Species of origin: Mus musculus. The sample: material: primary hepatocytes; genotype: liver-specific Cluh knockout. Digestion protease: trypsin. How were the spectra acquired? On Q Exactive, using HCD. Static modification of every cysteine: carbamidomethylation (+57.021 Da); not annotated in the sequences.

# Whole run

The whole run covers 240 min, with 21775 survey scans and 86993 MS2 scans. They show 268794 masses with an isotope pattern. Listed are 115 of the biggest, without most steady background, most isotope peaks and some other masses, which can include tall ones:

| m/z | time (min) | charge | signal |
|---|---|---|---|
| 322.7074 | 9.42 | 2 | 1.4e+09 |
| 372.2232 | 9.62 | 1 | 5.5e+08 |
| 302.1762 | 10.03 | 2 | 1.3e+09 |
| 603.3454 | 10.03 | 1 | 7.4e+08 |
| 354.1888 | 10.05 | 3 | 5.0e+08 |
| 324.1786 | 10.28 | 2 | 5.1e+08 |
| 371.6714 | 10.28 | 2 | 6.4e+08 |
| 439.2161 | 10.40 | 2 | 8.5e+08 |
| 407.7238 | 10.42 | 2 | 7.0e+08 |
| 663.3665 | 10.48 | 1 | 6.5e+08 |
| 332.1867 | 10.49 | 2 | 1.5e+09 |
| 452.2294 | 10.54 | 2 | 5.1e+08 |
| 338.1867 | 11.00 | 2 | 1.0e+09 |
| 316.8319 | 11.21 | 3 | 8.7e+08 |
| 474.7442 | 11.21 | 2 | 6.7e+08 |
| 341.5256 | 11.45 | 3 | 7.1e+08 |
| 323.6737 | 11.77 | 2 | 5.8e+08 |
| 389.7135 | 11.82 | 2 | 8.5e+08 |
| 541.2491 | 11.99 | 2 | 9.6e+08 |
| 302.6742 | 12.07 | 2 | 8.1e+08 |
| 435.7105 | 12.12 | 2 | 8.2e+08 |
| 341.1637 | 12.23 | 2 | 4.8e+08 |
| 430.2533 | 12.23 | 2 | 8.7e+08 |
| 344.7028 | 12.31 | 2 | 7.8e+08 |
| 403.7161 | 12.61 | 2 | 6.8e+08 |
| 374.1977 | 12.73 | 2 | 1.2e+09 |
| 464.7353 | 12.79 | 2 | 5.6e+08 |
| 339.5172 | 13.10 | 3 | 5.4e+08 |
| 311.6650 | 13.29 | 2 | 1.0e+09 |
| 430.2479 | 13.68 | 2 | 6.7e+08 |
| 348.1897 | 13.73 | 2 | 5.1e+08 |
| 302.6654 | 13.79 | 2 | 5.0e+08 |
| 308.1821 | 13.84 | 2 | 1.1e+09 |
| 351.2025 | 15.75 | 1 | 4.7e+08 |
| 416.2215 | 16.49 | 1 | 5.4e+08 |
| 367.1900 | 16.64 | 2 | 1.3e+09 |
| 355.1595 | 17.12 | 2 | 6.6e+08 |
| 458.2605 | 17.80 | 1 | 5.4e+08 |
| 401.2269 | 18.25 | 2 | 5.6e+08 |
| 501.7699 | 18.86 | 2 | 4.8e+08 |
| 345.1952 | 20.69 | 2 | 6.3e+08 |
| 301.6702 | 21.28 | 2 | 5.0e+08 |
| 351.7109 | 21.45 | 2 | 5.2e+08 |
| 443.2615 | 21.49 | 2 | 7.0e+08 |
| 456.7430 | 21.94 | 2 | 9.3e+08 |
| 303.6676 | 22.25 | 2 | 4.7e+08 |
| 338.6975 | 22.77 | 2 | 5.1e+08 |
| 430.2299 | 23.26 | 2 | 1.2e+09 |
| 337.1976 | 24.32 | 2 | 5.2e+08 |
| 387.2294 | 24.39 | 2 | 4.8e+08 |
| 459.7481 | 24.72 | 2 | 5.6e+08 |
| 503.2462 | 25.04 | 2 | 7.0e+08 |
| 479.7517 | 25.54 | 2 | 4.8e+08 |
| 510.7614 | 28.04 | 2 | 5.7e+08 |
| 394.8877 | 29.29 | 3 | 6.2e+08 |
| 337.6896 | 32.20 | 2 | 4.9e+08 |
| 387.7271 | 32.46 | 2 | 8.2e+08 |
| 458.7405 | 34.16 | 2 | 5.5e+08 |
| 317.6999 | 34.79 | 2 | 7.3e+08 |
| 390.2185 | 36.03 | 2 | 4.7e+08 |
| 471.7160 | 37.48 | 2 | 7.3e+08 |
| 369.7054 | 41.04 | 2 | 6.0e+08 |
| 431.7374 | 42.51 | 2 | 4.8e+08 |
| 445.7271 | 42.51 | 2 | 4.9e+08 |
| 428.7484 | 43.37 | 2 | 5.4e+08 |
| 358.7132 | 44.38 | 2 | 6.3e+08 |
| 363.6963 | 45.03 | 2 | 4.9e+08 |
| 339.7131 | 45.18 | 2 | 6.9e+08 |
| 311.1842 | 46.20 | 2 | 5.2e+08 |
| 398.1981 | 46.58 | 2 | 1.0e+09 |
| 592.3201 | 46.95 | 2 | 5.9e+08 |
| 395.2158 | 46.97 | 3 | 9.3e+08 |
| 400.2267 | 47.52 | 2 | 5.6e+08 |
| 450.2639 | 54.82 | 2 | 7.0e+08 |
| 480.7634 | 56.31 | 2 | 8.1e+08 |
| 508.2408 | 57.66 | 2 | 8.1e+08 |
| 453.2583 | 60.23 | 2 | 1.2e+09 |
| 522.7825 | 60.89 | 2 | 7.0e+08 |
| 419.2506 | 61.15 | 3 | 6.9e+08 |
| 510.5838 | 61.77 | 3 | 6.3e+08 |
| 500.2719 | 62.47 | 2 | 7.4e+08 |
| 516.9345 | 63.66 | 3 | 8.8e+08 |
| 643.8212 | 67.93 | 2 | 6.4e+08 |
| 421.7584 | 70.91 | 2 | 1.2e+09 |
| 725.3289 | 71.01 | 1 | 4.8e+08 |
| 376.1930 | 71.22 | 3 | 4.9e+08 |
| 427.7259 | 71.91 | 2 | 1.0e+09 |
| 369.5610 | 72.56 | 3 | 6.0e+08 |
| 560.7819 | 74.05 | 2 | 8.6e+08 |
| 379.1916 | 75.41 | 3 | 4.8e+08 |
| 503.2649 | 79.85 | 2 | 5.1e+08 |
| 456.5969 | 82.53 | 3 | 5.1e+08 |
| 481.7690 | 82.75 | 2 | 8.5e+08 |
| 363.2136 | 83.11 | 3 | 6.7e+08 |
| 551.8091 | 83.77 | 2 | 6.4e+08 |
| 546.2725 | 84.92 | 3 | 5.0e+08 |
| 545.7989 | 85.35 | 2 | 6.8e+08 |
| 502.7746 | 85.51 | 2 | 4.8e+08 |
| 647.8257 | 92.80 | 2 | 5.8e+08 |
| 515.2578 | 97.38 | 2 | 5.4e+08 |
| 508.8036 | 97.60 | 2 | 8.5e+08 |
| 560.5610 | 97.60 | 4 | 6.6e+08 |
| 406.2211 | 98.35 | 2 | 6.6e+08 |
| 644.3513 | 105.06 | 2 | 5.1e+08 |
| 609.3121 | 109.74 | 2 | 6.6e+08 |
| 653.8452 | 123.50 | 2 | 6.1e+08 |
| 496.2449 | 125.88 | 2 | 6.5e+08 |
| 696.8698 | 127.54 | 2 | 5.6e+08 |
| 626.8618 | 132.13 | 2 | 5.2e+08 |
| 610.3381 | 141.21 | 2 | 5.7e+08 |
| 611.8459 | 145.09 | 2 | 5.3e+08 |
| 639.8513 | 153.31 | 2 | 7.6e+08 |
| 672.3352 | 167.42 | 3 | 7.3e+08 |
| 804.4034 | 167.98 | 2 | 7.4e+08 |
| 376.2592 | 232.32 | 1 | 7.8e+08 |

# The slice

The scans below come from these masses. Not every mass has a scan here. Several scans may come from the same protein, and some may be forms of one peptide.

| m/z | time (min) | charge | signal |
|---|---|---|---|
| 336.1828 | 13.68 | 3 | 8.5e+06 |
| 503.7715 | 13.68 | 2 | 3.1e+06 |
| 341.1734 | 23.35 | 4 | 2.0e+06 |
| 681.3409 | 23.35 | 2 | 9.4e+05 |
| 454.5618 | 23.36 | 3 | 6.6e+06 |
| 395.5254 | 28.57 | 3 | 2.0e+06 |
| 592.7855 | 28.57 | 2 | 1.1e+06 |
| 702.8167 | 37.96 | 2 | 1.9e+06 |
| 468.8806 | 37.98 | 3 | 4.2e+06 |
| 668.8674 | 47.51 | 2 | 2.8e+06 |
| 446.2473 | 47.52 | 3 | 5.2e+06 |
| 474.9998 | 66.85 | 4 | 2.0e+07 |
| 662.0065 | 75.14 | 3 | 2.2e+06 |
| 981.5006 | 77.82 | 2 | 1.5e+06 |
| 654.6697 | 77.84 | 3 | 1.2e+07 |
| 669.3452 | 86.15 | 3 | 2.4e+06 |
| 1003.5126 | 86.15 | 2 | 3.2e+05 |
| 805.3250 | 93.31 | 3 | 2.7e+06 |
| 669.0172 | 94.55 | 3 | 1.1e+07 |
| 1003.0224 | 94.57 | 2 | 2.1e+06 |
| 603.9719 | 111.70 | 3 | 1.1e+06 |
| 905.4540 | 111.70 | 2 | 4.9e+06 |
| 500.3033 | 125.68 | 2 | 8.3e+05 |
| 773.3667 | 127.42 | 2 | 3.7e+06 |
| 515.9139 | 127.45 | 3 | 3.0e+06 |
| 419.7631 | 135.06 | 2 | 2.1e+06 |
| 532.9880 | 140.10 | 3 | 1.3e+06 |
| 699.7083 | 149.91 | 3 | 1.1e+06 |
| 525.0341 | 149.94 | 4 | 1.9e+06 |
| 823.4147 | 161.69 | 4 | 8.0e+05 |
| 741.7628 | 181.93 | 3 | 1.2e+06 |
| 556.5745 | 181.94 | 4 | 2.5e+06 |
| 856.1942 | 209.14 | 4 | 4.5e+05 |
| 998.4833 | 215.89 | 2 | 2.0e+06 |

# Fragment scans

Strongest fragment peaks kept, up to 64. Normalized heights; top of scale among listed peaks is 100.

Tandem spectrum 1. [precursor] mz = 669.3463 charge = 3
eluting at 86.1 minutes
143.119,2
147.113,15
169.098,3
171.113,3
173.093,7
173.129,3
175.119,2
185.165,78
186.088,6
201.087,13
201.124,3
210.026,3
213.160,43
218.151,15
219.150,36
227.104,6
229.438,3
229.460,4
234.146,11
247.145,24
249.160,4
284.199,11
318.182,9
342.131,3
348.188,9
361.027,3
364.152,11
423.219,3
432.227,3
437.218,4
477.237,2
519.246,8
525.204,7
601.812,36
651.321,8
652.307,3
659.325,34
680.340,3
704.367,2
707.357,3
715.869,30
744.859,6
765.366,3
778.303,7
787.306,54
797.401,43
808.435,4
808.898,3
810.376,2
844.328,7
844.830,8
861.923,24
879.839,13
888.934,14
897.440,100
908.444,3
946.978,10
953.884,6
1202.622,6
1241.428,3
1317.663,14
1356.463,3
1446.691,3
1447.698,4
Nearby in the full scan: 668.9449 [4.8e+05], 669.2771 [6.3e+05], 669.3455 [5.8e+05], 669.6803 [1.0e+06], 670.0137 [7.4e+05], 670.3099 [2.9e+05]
Candidate: IVAEYLN(deam)GAVREENVNSK - firm, 99%
Fragment matches: 143.119 -> internal VA-CO, 147.113 -> y1, 171.113 -> internal VA, 173.093 -> internal AE-CO, 185.165 -> a2, 201.087 -> internal AE, 213.160 -> b2, 234.146 -> y2, 284.199 -> b3, 348.188 -> y3, 364.152 -> internal AEY, 477.237 -> internal AEYL, 601.812 -> y11++, 659.325 -> y12++, 707.357 -> y13-NH3++, 715.869 -> y13++, 797.401 -> y14++, 861.923 -> y15++, 888.934 -> y16-NH3++, 897.440 -> y16++, 946.978 -> y17++, 1202.622 -> y11

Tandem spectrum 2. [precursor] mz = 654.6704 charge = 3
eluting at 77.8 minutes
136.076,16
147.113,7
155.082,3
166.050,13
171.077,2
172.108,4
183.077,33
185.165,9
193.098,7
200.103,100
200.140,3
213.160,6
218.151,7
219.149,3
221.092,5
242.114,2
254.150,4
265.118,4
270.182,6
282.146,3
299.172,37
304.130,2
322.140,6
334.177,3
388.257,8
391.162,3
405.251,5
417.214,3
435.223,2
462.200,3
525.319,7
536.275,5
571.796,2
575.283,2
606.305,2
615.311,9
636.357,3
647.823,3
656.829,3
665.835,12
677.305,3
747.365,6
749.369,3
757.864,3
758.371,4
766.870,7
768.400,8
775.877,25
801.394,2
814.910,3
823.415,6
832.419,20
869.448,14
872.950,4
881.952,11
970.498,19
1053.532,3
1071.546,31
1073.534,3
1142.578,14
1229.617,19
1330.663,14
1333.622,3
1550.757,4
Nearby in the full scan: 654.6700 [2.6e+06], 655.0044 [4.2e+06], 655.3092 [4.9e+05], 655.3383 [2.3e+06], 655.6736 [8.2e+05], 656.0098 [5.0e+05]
Candidate: AQVLGYTSATTTDQHGLAK - firm, 99%
Fragment matches: 136.076 -> immonium Y, 147.113 -> y1, 172.108 -> a2, 183.077 -> b2-NH3, 185.165 -> internal VL-CO, 193.098 -> internal GY-CO, 200.103 -> b2, 200.140 -> y2-H2O, 213.160 -> internal VL, 218.151 -> y2, 221.092 -> internal GY, 265.118 -> internal YT, 270.182 -> internal VLG, 282.146 -> b3-NH3, 299.172 -> b3, 304.130 -> internal GYT-H2O, 322.140 -> internal GYT, 334.177 -> internal LGY, 388.257 -> y4, 435.223 -> internal LGYT, 525.319 -> y5, 536.275 -> y10++, 571.796 -> y11++, 606.305 -> y12-H2O++, 615.311 -> y12++, 656.829 -> y13-H2O++, 665.835 -> y13++, 747.365 -> y14++, 766.870 -> y15-H2O++, 768.400 -> y7, 775.877 -> y15++, 823.415 -> y16-H2O++, 832.419 -> y16++, 869.448 -> y8, 872.950 -> y17-H2O++, 881.952 -> y17++, 970.498 -> y9, 1053.532 -> y10-H2O, 1071.546 -> y10, 1142.578 -> y11, 1229.617 -> y12, 1330.663 -> y13, 1550.757 -> y15

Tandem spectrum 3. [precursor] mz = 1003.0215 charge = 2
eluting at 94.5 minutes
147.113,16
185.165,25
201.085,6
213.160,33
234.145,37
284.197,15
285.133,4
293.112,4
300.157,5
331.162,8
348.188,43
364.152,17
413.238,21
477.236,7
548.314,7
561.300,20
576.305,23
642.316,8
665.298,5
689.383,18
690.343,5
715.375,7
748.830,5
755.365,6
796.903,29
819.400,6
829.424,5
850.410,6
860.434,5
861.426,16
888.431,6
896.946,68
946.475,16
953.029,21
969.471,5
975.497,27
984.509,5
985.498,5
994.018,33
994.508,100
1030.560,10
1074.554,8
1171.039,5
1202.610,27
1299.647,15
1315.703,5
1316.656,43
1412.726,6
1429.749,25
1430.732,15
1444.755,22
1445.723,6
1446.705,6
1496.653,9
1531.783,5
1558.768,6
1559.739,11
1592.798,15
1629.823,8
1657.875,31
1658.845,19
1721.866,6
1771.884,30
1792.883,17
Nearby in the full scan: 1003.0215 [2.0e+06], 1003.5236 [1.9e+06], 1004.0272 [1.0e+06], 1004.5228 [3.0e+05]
Against scan 1, the neutral mass is about 0.99 Da lighter. The peaks in common include scan 1's b2, b3, y1, y2, y3 and y11. Moved by the same mass, divided by the ion's charge: that scan's y13++ to 715.375, y14++ to 796.903, y15++ to 861.426, y16++ to 896.946, y17++ to 946.475.
Candidate: IVAEYLNGAVREENVNSK - firm, 99%
Fragment matches: 147.113 -> y1, 185.165 -> a2, 201.085 -> internal AE, 213.160 -> b2, 234.145 -> y2, 284.197 -> b3, 293.112 -> internal EY, 300.157 -> internal VAE, 331.162 -> y3-NH3, 348.188 -> y3, 364.152 -> internal AEY, 413.238 -> b4, 477.236 -> internal AEYL, 561.300 -> y5, 576.305 -> b5, 689.383 -> b6, 690.343 -> y6, 715.375 -> y13++, 796.903 -> y14++, 819.400 -> y7, 829.424 -> b15++, 861.426 -> y15++, 888.431 -> y16-NH3++, 896.946 -> y16++, 946.475 -> y17++, 975.497 -> y8, 994.018 -> precursor-H2O++, 994.508 -> precursor-NH3++, 1030.560 -> b10, 1074.554 -> y9, 1202.610 -> y11, 1299.647 -> y12-NH3, 1315.703 -> b12, 1316.656 -> y12, 1412.726 -> y13-NH3, 1429.749 -> y13, 1444.755 -> b13, 1558.768 -> b14, 1592.798 -> y14, 1657.875 -> b15, 1721.866 -> y15, 1771.884 -> b16, 1792.883 -> y16

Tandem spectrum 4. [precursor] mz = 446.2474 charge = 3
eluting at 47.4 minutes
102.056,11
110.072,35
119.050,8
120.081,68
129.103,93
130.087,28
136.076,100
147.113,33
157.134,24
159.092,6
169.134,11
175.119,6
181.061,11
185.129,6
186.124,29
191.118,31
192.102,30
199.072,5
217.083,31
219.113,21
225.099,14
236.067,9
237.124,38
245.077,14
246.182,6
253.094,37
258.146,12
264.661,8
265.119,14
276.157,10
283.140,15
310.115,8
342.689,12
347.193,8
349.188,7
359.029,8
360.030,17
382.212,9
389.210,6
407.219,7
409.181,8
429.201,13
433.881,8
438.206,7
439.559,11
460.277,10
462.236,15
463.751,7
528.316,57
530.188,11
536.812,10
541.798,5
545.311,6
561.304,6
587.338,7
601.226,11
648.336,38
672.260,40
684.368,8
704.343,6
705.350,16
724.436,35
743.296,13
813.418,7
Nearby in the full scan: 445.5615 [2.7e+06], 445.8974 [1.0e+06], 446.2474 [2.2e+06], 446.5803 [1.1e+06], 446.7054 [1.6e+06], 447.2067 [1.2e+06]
Candidate: YTYGKPVPGQVK - firm, 99%
Fragment matches: 129.103 -> y1-H2O, 130.087 -> y1-NH3, 136.076 -> immonium Y, 147.113 -> y1, 237.124 -> a2, 246.182 -> y2, 264.661 -> y5++, 265.119 -> b2, 283.140 -> internal PGQ, 349.188 -> internal YGK, 382.212 -> internal VPGQ, 528.316 -> y5, 536.812 -> y10++, 587.338 -> y11++, 724.436 -> y7

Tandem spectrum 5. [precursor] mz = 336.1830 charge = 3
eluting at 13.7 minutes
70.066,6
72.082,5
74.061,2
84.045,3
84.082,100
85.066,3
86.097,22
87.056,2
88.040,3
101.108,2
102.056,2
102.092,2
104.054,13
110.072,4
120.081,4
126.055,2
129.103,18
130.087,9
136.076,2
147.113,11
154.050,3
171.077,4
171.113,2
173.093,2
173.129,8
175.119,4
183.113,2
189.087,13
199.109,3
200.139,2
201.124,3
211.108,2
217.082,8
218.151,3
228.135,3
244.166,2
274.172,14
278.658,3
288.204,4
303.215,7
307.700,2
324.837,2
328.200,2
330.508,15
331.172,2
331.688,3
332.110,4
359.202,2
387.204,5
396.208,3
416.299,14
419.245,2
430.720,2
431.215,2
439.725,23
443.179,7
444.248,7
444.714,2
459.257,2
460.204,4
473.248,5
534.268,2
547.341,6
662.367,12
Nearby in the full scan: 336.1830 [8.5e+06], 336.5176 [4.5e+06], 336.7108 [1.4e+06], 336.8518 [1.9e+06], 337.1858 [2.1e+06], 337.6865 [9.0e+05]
Candidate: KSEDMLRK - firm, 99%
Fragment matches: 74.061 -> y1++, 84.045 -> immonium E-H2O, 84.082 -> immonium K-NH3, 86.097 -> immonium L/I, 88.040 -> immonium D, 101.108 -> a1, 102.056 -> immonium E, 104.054 -> immonium M, 129.103 -> y1-H2O, 130.087 -> y1-NH3, 147.113 -> y1, 173.093 -> b3++, 189.087 -> internal SE-CO, 199.109 -> b2-NH3, 200.139 -> y3-NH3++, 217.082 -> internal SE, 274.172 -> y4++, 303.215 -> y2, 330.508 -> precursor-NH3+++, 331.688 -> y5++, 332.110 -> internal SED, 387.204 -> y6-H2O++, 396.208 -> y6++, 416.299 -> y3, 430.720 -> b7++, 431.215 -> y7-NH3++, 439.725 -> y7++, 443.179 -> b4-NH3, 460.204 -> b4, 547.341 -> y4, 662.367 -> y5

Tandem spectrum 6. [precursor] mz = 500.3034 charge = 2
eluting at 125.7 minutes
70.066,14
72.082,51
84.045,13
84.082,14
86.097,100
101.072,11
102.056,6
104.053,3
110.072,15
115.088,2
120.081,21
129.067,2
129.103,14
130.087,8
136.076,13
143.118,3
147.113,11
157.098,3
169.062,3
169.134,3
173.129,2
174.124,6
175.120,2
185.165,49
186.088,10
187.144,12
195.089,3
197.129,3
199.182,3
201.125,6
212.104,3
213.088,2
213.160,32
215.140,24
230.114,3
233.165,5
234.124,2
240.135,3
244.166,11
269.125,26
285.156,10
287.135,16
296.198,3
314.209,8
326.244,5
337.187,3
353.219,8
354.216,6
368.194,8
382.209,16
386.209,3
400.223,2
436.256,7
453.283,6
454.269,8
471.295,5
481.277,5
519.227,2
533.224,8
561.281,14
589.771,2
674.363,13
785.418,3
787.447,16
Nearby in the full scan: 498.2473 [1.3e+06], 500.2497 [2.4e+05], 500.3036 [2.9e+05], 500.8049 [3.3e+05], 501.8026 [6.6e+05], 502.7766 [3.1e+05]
Candidate: IVILGGNWK - tentative, 60%
Fragment matches: 72.082 -> immonium V, 84.082 -> immonium K-NH3, 86.097 -> immonium L/I, 129.103 -> y1-H2O, 130.087 -> y1-NH3, 147.113 -> y1, 185.165 -> a2, 213.160 -> b2, 326.244 -> b3, 561.281 -> y5, 674.363 -> y6, 787.447 -> y7

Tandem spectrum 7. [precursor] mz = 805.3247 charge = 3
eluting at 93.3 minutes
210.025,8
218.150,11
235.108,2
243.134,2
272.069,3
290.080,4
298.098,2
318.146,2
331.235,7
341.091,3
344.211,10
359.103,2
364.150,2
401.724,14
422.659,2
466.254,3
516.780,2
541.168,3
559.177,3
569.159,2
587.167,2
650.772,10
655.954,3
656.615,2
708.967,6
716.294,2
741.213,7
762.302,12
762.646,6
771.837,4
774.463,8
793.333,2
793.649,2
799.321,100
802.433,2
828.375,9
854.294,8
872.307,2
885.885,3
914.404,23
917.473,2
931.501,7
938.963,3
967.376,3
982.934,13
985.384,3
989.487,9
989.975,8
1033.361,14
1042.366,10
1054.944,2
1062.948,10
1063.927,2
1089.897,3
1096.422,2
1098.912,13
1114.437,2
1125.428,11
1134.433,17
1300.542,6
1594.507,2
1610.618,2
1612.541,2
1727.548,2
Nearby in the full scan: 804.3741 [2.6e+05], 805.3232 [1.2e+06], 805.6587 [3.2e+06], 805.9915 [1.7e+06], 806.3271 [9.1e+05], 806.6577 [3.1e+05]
Candidate: not identified

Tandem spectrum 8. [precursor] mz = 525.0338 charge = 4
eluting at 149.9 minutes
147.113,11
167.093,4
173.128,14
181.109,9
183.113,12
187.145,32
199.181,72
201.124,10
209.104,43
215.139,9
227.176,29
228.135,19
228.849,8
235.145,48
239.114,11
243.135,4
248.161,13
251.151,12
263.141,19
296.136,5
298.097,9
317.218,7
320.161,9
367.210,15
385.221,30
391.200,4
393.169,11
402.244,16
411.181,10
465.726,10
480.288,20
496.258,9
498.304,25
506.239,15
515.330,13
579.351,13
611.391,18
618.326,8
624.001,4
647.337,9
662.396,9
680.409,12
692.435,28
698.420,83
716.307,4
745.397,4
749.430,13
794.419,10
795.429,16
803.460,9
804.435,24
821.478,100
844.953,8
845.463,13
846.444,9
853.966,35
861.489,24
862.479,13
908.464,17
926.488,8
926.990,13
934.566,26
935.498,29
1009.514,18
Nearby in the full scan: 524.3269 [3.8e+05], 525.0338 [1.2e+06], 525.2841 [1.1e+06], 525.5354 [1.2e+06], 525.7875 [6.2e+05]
Candidate: AGVYVLRFDNTYSLLHTK - firm, 99%
Fragment matches: 147.113 -> y1, 228.135 -> b3, 248.161 -> y2, 320.161 -> internal GVY, 367.210 -> y3-H2O, 385.221 -> y3, 391.200 -> b4, 498.304 -> y4, 611.391 -> y5, 624.001 -> y15+++, 680.409 -> y6-H2O, 698.420 -> y6, 795.429 -> y13-H2O++, 804.435 -> y13++, 853.966 -> y14++, 861.489 -> y7, 926.488 -> y15-H2O++, 926.990 -> y15-NH3++, 935.498 -> y15++
Probably mixed in: LLELVYGIK (2+), giving 227.176 -> b2, 317.218 -> y3, 579.351 -> y5, 692.435 -> y6, 821.478 -> y7, 934.566 -> y8

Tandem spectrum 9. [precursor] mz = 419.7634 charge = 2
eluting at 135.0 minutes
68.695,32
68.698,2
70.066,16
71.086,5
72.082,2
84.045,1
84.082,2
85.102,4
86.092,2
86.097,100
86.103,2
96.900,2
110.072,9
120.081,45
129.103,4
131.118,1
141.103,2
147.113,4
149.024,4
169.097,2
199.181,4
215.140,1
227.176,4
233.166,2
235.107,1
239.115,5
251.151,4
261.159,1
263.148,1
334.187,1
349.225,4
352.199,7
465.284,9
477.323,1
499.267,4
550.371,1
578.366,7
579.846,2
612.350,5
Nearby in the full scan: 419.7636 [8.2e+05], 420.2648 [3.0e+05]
Candidate: LIFLHPV - good, 90%
Fragment matches: 70.066 -> immonium P, 72.082 -> immonium V, 86.097 -> immonium L/I, 110.072 -> immonium H, 120.081 -> immonium F, 199.181 -> a2, 215.140 -> y2, 227.176 -> b2, 233.166 -> internal IF-CO, 251.151 -> internal LH, 261.159 -> internal IF, 334.187 -> y3-H2O, 352.199 -> y3, 465.284 -> y4, 612.350 -> y5

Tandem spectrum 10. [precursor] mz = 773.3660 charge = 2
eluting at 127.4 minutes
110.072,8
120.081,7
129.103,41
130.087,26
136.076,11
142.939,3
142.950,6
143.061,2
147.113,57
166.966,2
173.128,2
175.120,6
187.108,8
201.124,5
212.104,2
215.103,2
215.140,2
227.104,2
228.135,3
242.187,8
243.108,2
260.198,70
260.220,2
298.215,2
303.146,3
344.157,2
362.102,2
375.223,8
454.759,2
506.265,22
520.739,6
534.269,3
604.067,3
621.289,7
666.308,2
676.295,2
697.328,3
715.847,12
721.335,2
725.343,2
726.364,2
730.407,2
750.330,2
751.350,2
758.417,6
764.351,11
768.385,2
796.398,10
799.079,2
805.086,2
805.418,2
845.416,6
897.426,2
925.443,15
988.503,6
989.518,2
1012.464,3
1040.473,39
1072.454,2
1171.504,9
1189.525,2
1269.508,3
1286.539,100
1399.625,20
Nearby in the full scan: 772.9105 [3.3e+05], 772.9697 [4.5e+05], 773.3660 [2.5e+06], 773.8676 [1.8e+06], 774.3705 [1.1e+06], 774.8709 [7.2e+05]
Candidate: DVYRYVEDMDLK - firm, 99%
Fragment matches: 129.103 -> y1-H2O, 130.087 -> y1-NH3, 136.076 -> immonium Y, 147.113 -> y1, 187.108 -> a2, 215.103 -> b2, 242.187 -> y2-H2O, 260.198 -> y2, 362.102 -> internal DMD, 375.223 -> y3, 506.265 -> y4, 520.739 -> b8++, 534.269 -> b4, 621.289 -> y5, 697.328 -> b5, 715.847 -> y11++, 750.330 -> y6, 764.351 -> precursor-H2O++, 796.398 -> b6, 925.443 -> b7, 1012.464 -> y8, 1040.473 -> b8, 1171.504 -> b9, 1269.508 -> b10-NH3, 1286.539 -> b10, 1399.625 -> b11

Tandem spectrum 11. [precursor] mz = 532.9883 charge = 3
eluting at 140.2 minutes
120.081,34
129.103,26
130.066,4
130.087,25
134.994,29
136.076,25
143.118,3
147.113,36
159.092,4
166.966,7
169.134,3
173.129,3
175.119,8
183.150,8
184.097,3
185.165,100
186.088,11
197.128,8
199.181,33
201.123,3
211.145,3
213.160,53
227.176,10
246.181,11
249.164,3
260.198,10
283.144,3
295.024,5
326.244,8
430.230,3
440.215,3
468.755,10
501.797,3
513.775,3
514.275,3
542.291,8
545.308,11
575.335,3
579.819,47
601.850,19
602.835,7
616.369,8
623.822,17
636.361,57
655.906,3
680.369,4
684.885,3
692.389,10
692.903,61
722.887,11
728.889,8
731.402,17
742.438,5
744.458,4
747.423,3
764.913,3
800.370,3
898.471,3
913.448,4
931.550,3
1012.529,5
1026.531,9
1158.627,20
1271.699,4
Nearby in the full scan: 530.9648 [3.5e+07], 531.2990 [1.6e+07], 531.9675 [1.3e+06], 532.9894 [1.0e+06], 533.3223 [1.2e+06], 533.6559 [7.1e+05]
Candidate: IVILGGNWKQELVK - firm, 99%
Fragment matches: 129.103 -> y1-H2O, 130.087 -> y1-NH3, 147.113 -> y1, 159.092 -> immonium W, 185.165 -> a2, 199.181 -> internal IL-CO, 213.160 -> b2, 227.176 -> internal IL, 246.181 -> y2, 326.244 -> b3, 579.819 -> y10++, 616.369 -> y5, 636.361 -> y11++, 692.903 -> y12++, 742.438 -> y13++, 744.458 -> y6, 1158.627 -> y10

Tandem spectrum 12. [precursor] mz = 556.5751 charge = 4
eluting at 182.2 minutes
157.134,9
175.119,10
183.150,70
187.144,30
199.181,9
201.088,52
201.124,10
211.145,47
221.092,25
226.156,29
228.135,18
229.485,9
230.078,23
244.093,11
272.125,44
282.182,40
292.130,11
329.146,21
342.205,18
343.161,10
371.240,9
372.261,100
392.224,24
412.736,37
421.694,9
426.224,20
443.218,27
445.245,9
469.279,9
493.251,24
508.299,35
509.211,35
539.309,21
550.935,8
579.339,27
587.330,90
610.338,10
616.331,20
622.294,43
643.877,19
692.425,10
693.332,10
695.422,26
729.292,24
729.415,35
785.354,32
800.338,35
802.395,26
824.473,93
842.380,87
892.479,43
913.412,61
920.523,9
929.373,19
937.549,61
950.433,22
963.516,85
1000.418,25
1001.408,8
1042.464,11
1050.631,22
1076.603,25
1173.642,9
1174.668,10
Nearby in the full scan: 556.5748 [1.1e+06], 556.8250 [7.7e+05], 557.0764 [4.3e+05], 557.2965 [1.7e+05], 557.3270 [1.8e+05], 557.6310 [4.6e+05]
Candidate: TLRPLNELLPLAYIEDPKK - firm, 99%
Fragment matches: 183.150 -> internal PL-CO, 187.144 -> a2, 211.145 -> internal PL, 226.156 -> internal PK, 228.135 -> internal LN, 244.093 -> internal NE, 282.182 -> internal PLA, 371.240 -> b3, 372.261 -> y3, 412.736 -> b7++, 445.245 -> internal PLAY, 469.279 -> b8++, 587.330 -> y10++, 616.331 -> y5, 643.877 -> y11++, 695.422 -> b6, 729.415 -> y6, 892.479 -> y7, 920.523 -> b8-NH3, 937.549 -> b8, 963.516 -> y8, 1050.631 -> b9, 1076.603 -> y9

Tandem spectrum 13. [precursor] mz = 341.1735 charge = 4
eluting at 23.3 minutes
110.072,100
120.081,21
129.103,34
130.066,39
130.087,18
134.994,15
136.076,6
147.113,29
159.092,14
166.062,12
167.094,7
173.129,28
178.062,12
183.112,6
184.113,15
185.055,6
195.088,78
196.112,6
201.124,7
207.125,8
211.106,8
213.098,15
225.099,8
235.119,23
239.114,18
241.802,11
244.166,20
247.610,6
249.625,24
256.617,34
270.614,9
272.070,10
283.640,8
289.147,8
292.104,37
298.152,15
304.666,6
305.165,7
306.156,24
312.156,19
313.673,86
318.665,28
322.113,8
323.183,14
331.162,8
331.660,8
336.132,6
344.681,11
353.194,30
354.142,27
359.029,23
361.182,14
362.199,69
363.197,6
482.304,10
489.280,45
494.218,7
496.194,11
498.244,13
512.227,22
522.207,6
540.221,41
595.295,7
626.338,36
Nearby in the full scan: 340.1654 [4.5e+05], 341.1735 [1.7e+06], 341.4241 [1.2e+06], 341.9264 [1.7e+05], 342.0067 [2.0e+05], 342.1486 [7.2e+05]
Candidate: HTDWVPHGREK - firm, 99%
Fragment matches: 110.072 -> immonium H, 129.103 -> y1-H2O, 130.087 -> y1-NH3, 147.113 -> y1, 159.092 -> immonium W, 167.094 -> internal HG-CO, 195.088 -> internal HG, 207.125 -> internal PH-CO, 235.119 -> internal PH, 239.114 -> b2, 241.802 -> y6+++, 270.614 -> b4++, 304.666 -> y5-H2O++, 313.673 -> y5++, 336.132 -> b3-H2O, 353.194 -> y6-H2O++, 354.142 -> b3, 362.199 -> y6++, 489.280 -> y4, 512.227 -> a4, 522.207 -> b4-H2O, 540.221 -> b4, 626.338 -> y5

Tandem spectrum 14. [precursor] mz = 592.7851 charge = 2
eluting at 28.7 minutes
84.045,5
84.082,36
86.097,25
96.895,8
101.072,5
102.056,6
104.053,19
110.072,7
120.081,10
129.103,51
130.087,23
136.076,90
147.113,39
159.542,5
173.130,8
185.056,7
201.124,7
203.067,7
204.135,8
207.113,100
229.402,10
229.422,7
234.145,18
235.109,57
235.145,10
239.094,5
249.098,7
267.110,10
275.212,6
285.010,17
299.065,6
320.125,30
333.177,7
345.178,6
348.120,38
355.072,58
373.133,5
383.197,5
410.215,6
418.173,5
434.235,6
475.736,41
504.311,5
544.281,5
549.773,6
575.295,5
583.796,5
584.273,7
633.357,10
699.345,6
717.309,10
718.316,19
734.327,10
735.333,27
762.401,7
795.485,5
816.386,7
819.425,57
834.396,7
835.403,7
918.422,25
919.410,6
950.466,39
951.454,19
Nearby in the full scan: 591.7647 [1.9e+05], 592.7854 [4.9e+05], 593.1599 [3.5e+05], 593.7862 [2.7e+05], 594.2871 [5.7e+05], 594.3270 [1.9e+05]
Candidate: SFMGEETQKK - firm, 99%
Fragment matches: 84.045 -> immonium E-H2O, 84.082 -> immonium K-NH3, 101.072 -> immonium Q, 102.056 -> immonium E, 104.053 -> immonium M, 120.081 -> immonium F, 129.103 -> y1-H2O, 130.087 -> y1-NH3, 147.113 -> y1, 207.113 -> a2, 235.109 -> b2, 275.212 -> y2, 410.215 -> y7++, 475.736 -> y8++, 504.311 -> y4, 584.273 -> precursor-NH3++, 633.357 -> y5, 762.401 -> y6, 819.425 -> y7, 950.466 -> y8

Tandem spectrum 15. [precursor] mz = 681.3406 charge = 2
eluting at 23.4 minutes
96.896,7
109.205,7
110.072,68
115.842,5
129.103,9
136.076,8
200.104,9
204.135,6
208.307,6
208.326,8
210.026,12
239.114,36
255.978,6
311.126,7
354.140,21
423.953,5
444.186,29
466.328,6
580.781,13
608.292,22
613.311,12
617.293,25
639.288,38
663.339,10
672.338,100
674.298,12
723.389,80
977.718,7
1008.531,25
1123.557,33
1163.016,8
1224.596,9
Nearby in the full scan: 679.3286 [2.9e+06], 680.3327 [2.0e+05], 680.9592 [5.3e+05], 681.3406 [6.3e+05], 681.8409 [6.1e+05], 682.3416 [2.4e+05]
Candidate: HTDWVPHGREK - firm, 99%
Fragment matches: 110.072 -> immonium H, 129.103 -> y1-H2O, 239.114 -> b2, 354.140 -> b3, 608.292 -> b10++, 639.288 -> b5, 672.338 -> precursor-H2O++, 723.389 -> y6, 1008.531 -> y8, 1123.557 -> y9, 1224.596 -> y10

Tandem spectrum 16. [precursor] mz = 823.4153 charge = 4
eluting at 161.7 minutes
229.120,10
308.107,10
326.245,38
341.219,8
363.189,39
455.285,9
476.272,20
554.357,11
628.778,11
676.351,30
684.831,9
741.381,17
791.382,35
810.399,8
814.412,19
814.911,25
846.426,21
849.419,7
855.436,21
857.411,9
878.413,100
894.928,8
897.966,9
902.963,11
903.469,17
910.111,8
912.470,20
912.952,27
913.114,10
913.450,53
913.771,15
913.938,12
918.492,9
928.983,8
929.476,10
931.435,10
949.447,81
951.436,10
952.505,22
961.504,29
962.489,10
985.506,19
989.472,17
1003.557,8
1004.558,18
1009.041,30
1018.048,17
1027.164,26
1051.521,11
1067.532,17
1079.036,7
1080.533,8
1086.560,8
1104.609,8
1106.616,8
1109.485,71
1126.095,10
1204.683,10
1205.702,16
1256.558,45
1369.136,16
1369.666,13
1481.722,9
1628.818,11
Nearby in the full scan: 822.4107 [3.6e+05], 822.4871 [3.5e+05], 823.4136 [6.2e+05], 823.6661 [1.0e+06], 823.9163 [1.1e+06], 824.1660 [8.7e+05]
Candidate: VLIVEPEGIKQEHTFNSLFCASDAEISEK - good, 90%
Fragment matches: 229.120 -> internal VE, 308.107 -> internal FC, 326.245 -> b3, 363.189 -> y3, 455.285 -> internal LIVE, 476.272 -> y4, 554.357 -> b5, 628.778 -> y11++, 676.351 -> y6, 791.382 -> y7, 878.413 -> y8, 913.114 -> y24+++, 931.435 -> y9-H2O, 949.447 -> y9, 952.505 -> b17-H2O++, 961.504 -> b17++, 1009.041 -> b18-H2O++, 1018.048 -> b18++, 1109.485 -> y10, 1256.558 -> y11, 1369.136 -> y24++

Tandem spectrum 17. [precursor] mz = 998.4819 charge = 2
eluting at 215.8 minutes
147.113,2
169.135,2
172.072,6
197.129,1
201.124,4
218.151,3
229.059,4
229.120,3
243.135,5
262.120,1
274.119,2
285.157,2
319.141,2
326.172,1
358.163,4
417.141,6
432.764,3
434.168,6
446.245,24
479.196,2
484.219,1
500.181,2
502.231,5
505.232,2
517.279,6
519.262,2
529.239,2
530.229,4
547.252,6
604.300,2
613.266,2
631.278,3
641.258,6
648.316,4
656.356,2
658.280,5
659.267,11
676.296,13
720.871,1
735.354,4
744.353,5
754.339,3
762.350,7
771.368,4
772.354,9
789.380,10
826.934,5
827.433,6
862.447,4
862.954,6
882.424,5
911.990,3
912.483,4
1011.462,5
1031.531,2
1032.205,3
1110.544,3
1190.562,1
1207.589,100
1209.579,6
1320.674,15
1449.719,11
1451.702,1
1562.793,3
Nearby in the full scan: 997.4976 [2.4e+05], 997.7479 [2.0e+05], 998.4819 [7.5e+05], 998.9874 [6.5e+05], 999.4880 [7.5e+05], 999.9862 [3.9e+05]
Candidate: GNFDLEIPVEFSMAPMAK - firm, 99%
Fragment matches: 147.113 -> y1, 169.135 -> internal PV-CO, 172.072 -> b2, 197.129 -> internal PV, 201.124 -> y2-NH3, 218.151 -> y2, 229.120 -> internal DL, 243.135 -> internal LE, 262.120 -> internal NF, 319.141 -> b3, 326.172 -> internal PVE, 358.163 -> internal DLE, 417.141 -> b4-NH3, 434.168 -> b4, 446.245 -> y4, 505.232 -> internal FDLE, 517.279 -> y5, 519.262 -> a5, 529.239 -> b5-H2O, 530.229 -> b5-NH3, 547.252 -> b5, 604.300 -> y11++, 648.316 -> y6, 658.280 -> b6-H2O, 659.267 -> b6-NH3, 676.296 -> b6, 735.354 -> y7, 771.368 -> b7-H2O, 772.354 -> b7-NH3, 789.380 -> b7, 882.424 -> y8, 1011.462 -> y9, 1110.544 -> y10, 1190.562 -> y11-NH3, 1207.589 -> y11, 1320.674 -> y12, 1449.719 -> y13, 1562.793 -> y14

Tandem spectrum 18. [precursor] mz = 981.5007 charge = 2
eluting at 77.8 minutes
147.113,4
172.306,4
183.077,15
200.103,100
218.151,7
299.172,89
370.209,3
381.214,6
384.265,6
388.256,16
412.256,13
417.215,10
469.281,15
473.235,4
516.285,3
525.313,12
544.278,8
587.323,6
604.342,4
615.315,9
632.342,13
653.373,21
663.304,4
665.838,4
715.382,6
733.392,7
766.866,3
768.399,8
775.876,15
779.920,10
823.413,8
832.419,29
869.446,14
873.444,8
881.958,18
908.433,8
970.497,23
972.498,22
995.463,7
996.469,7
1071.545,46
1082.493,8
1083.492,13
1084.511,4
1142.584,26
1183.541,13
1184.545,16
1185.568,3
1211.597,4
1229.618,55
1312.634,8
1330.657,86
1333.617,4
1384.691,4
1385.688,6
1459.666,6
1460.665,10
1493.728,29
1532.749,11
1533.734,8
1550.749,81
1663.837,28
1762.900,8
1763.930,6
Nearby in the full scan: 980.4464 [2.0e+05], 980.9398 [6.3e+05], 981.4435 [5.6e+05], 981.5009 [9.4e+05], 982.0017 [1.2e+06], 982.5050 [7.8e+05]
The same neutral mass as scan 2, in a different charge state and at about the same time. The peaks in common include scan 2's y12, y12++, y13, y13++, y15, y15++, y16++ and y17++.
Candidate: AQVLGYTSATTTDQHGLAK - firm, 99%
Fragment matches: 147.113 -> y1, 183.077 -> b2-NH3, 200.103 -> b2, 218.151 -> y2, 299.172 -> b3, 388.256 -> y4, 412.256 -> b4, 469.281 -> b5, 525.313 -> y5, 604.342 -> a6, 615.315 -> y12++, 632.342 -> b6, 653.373 -> y6, 665.838 -> y13++, 715.382 -> b7-H2O, 733.392 -> b7, 766.866 -> y15-H2O++, 768.399 -> y7, 775.876 -> y15++, 823.413 -> y16-H2O++, 832.419 -> y16++, 869.446 -> y8, 873.444 -> b9-H2O, 881.958 -> y17++, 970.497 -> y9, 972.498 -> precursor-H2O++, 1071.545 -> y10, 1142.584 -> y11, 1211.597 -> y12-H2O, 1229.618 -> y12, 1330.657 -> y13, 1493.728 -> y14, 1532.749 -> y15-H2O, 1533.734 -> y15-NH3, 1550.749 -> y15, 1663.837 -> y16, 1762.900 -> y17
Probably mixed in: SENGLEFTSSGSANTETTK (2+), giving 908.433 -> y9, 995.463 -> y10, 1082.493 -> y11, 1183.541 -> y12, 1459.666 -> y14

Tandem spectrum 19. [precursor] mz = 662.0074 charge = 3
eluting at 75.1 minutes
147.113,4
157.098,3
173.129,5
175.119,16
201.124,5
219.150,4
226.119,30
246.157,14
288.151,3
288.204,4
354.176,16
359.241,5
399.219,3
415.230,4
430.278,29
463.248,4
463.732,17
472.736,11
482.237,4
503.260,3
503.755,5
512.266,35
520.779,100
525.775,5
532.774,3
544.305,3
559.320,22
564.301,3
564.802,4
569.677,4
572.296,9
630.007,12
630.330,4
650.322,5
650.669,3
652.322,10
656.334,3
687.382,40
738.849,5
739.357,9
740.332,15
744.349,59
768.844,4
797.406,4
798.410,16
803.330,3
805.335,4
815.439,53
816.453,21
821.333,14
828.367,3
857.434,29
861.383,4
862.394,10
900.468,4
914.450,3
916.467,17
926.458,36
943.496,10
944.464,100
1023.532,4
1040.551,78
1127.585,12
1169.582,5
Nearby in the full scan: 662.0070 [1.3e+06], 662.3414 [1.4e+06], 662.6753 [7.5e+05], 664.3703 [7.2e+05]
Candidate: MRGQVGDLSPQQQEALAR - firm, 99%
Fragment matches: 157.098 -> internal VG, 173.129 -> internal LS-CO, 175.119 -> y1, 201.124 -> internal LS, 226.119 -> internal PQ, 246.157 -> y2, 288.151 -> b2, 354.176 -> internal PQQ, 359.241 -> y3, 399.219 -> y7-H2O++, 430.278 -> y4, 463.248 -> y8-H2O++, 463.732 -> b9-H2O++, 472.736 -> b9++, 482.237 -> internal PQQQ, 520.779 -> y9++, 544.305 -> a5, 559.320 -> y5, 564.301 -> y10++, 564.802 -> y10++ isotope, 572.296 -> b5, 656.334 -> precursor-NH3+++, 687.382 -> y6, 744.349 -> b7, 798.410 -> y7-NH3, 815.439 -> y7, 857.434 -> b8, 916.467 -> a9, 926.458 -> b9-H2O, 943.496 -> y8, 944.464 -> b9, 1023.532 -> y9-NH3, 1040.551 -> y9, 1127.585 -> y10, 1169.582 -> b11

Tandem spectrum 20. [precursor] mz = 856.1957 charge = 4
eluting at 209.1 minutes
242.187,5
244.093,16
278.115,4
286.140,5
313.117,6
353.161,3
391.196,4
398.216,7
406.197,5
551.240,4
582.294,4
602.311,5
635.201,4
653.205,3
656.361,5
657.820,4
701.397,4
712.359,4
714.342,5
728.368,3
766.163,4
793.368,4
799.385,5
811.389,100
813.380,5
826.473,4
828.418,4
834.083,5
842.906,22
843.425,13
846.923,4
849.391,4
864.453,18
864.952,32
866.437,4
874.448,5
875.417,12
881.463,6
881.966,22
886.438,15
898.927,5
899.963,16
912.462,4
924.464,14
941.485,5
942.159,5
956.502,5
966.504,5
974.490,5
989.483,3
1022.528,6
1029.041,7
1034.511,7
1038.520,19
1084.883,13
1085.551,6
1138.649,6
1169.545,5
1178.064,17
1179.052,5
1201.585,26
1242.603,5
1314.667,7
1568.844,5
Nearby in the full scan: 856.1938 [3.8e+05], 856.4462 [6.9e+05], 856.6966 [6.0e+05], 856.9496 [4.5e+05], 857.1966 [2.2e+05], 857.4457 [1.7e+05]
Candidate: AVDQSVLLLKPEDELSPSWIYNLPGMQHNK - good, 90%
Fragment matches: 242.187 -> internal LK, 244.093 -> internal DQ, 278.115 -> internal YN, 286.140 -> b3, 391.196 -> internal IYN, 398.216 -> y3, 406.197 -> y7++, 551.240 -> internal PGMQH, 582.294 -> b6-H2O, 714.342 -> y6, 811.389 -> y7, 826.473 -> b8, 828.418 -> y21+++, 842.906 -> y14++, 886.438 -> y15++, 924.464 -> y8, 941.485 -> y24+++, 1038.520 -> y9, 1169.545 -> y20-NH3++, 1178.064 -> y20++, 1201.585 -> y10, 1314.667 -> y11

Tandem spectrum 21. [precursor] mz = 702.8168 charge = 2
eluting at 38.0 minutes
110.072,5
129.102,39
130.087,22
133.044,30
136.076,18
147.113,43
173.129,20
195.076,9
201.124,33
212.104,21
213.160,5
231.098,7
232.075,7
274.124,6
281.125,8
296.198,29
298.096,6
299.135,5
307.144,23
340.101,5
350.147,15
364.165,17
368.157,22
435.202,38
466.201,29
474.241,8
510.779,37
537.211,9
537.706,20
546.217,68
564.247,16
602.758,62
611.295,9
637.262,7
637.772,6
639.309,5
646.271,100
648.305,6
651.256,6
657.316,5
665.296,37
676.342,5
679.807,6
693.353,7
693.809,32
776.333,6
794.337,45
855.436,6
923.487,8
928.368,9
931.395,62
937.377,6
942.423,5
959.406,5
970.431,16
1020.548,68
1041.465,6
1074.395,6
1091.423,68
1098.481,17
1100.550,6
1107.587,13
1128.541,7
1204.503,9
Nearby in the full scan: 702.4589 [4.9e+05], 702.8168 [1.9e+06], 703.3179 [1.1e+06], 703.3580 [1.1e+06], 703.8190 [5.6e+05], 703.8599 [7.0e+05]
Candidate: ISICHETEAGCK - firm, 99%
Fragment matches: 110.072 -> immonium H, 129.102 -> y1-H2O, 130.087 -> y1-NH3, 133.044 -> immonium C(cam), 147.113 -> y1, 173.129 -> a2, 201.124 -> b2, 231.098 -> internal ET, 274.124 -> internal IC, 296.198 -> b3-H2O, 298.096 -> internal CH, 307.144 -> y2, 350.147 -> internal HET-H2O, 364.165 -> y3, 368.157 -> internal HET, 435.202 -> y4, 466.201 -> y8++, 474.241 -> b4, 537.211 -> y9-H2O++, 537.706 -> y9-NH3++, 546.217 -> y9++, 564.247 -> y5, 602.758 -> y10++, 611.295 -> b5, 637.262 -> y11-H2O++, 646.271 -> y11++, 665.296 -> y6, 693.809 -> precursor-H2O++, 776.333 -> y7-H2O, 794.337 -> y7, 931.395 -> y8, 970.431 -> b8, 1041.465 -> b9, 1074.395 -> y9-NH3, 1091.423 -> y9, 1098.481 -> b10, 1204.503 -> y10

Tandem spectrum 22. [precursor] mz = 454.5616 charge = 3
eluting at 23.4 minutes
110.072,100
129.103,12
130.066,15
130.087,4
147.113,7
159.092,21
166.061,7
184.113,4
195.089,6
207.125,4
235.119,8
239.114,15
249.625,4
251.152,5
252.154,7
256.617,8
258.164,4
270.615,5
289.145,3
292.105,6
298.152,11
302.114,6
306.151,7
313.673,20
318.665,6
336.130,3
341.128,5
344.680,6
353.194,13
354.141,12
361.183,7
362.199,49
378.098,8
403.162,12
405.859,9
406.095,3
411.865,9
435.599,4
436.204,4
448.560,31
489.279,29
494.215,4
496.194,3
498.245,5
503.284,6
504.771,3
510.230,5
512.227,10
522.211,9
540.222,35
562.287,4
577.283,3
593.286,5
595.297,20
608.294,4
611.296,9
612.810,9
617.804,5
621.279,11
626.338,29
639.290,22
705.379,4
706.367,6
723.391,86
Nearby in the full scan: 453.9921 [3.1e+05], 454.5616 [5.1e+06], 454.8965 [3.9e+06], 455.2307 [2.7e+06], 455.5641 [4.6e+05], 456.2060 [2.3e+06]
Same neutral mass as scan 13, at another charge and at about the same time. The peaks in common include scan 13's b3, b4, b4++, y1, y4, y5, y5++ and y6++.
Candidate: HTDWVPHGREK - firm, 99%
Fragment matches: 110.072 -> immonium H, 129.103 -> y1-H2O, 130.087 -> y1-NH3, 147.113 -> y1, 159.092 -> immonium W, 195.089 -> internal HG, 207.125 -> internal PH-CO, 235.119 -> internal PH, 239.114 -> b2, 270.615 -> b4++, 302.114 -> internal DW, 313.673 -> y5++, 336.130 -> b3-H2O, 353.194 -> y6-H2O++, 354.141 -> b3, 362.199 -> y6++, 403.162 -> internal TDW, 448.560 -> precursor-H2O+++, 489.279 -> y4, 504.771 -> y8++, 512.227 -> a4, 522.211 -> b4-H2O, 540.222 -> b4, 562.287 -> y9++, 577.283 -> internal PHGRE, 611.296 -> a5, 612.810 -> y10++, 621.279 -> b5-H2O, 626.338 -> y5, 639.290 -> b5, 705.379 -> y6-H2O, 706.367 -> y6-NH3, 723.391 -> y6

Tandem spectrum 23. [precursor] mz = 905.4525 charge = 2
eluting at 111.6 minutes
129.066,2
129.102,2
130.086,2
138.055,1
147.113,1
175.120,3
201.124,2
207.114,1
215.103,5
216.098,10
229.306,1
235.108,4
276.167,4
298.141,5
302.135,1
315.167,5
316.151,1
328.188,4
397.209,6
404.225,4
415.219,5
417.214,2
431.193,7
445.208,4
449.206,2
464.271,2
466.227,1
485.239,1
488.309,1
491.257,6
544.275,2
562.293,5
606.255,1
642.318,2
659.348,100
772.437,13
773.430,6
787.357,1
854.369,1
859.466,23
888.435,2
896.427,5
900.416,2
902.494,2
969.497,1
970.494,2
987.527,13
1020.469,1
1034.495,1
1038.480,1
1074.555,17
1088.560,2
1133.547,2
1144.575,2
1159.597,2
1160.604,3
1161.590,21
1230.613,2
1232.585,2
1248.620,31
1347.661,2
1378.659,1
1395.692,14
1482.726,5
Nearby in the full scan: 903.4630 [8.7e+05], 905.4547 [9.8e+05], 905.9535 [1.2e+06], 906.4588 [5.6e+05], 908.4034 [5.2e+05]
Candidate: VDLSFSSSQSLPASQTR - firm, 99%
Fragment matches: 175.120 -> y1, 201.124 -> internal LS, 207.114 -> internal SF-CO, 215.103 -> b2, 216.098 -> internal SQ, 235.108 -> internal SF, 276.167 -> y2, 298.141 -> internal DLS-H2O, 316.151 -> internal DLS, 328.188 -> b3, 397.209 -> b4-H2O, 404.225 -> y3, 415.219 -> b4, 485.239 -> internal PASQT, 491.257 -> y4, 544.275 -> b5-H2O, 562.293 -> b5, 642.318 -> y6-NH3, 659.348 -> y6, 772.437 -> y7, 859.466 -> y8, 970.494 -> y9-NH3, 987.527 -> y9, 1020.469 -> b10-H2O, 1038.480 -> b10, 1074.555 -> y10, 1133.547 -> b11-H2O, 1144.575 -> y11-NH3, 1161.590 -> y11, 1230.613 -> b12-H2O, 1248.620 -> b12, 1378.659 -> y13-NH3, 1395.692 -> y13, 1482.726 -> y14

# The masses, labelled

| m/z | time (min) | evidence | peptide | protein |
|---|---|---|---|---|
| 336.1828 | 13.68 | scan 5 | KSEDMLRK | Sec14l4 |
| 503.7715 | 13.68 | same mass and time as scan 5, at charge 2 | KSEDMLRK | Sec14l4 |
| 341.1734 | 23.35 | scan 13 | HTDWVPHGREK | Mug2 |
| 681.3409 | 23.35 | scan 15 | HTDWVPHGREK | Mug2 |
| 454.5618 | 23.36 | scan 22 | HTDWVPHGREK | Mug2 |
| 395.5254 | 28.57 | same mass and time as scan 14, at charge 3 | SFMGEETQKK | Sec14l4 |
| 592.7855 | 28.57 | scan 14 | SFMGEETQKK | Sec14l4 |
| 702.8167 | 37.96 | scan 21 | ISICHETEAGCK | Mug2 |
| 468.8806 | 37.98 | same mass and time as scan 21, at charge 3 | ISICHETEAGCK | Mug2 |
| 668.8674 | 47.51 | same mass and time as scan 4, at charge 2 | YTYGKPVPGQVK | Mug2 |
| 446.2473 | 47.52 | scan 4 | YTYGKPVPGQVK | Mug2 |
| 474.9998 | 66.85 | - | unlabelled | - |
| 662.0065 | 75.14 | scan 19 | MRGQVGDLSPQQQEALAR | Sec14l4 |
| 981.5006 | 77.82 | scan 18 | AQVLGYTSATTTDQHGLAK | Mug2 |
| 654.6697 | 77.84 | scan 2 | AQVLGYTSATTTDQHGLAK | Mug2 |
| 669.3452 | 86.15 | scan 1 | IVAEYLN(deam)GAVREENVNSK | Mrpl43 |
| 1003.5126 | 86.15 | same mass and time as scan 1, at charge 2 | IVAEYLN(deam)GAVREENVNSK | Mrpl43 |
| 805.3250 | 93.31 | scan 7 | unlabelled | - |
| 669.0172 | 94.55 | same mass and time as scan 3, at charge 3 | IVAEYLNGAVREENVNSK | Mrpl43 |
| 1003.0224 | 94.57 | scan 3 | IVAEYLNGAVREENVNSK | Mrpl43 |
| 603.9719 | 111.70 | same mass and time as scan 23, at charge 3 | VDLSFSSSQSLPASQTR | Mug2 |
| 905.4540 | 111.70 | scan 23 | VDLSFSSSQSLPASQTR | Mug2 |
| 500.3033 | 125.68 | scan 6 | IVILGGNWK (uncertain) | Sec14l4, if the peptide is right |
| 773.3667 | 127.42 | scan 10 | DVYRYVEDMDLK | Mug2 |
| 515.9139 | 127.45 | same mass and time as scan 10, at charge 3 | DVYRYVEDMDLK | Mug2 |
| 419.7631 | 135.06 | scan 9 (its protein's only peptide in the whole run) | LIFLHPV | Odf2l (rests on one peptide) |
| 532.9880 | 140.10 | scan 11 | IVILGGNWKQELVK | Sec14l4 |
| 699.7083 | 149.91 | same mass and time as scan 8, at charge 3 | AGVYVLRFDNTYSLLHTK | Sec14l4 |
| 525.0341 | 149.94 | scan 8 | AGVYVLRFDNTYSLLHTK | Sec14l4 |
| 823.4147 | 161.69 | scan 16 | VLIVEPEGIKQEHTFNSLFCASDAEISEK | Mug2 |
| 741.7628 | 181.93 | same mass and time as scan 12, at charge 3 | TLRPLNELLPLAYIEDPKK | Mug2 |
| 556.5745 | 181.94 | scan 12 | TLRPLNELLPLAYIEDPKK | Mug2 |
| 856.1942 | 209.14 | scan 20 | AVDQSVLLLKPEDELSPSWIYNLPGMQHNK | Mug2 |
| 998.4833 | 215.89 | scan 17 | GNFDLEIPVEFSMAPMAK | Mug2 |

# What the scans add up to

- Scans 2, 4, 10, 12, 13, 15, 16, 17, 18, 20, 21, 22 and 23: 10 peptides of Murinoglobulin-2 (Mug2, P28666). These scans cover residues 154-172, 254-277, 378-396, 514-531, 560-576, 591-620, 645-667 and 904-932 of its 1451 residues.
- Scans 5, 8, 11, 14 and 19: 5 peptides of SEC14-like protein 4 (Sec14l4, Q8R0F9). These scans cover residues 1-18, 51-58, 207-230 and 358-375 of its 403 residues. Scan 6 may belong here too.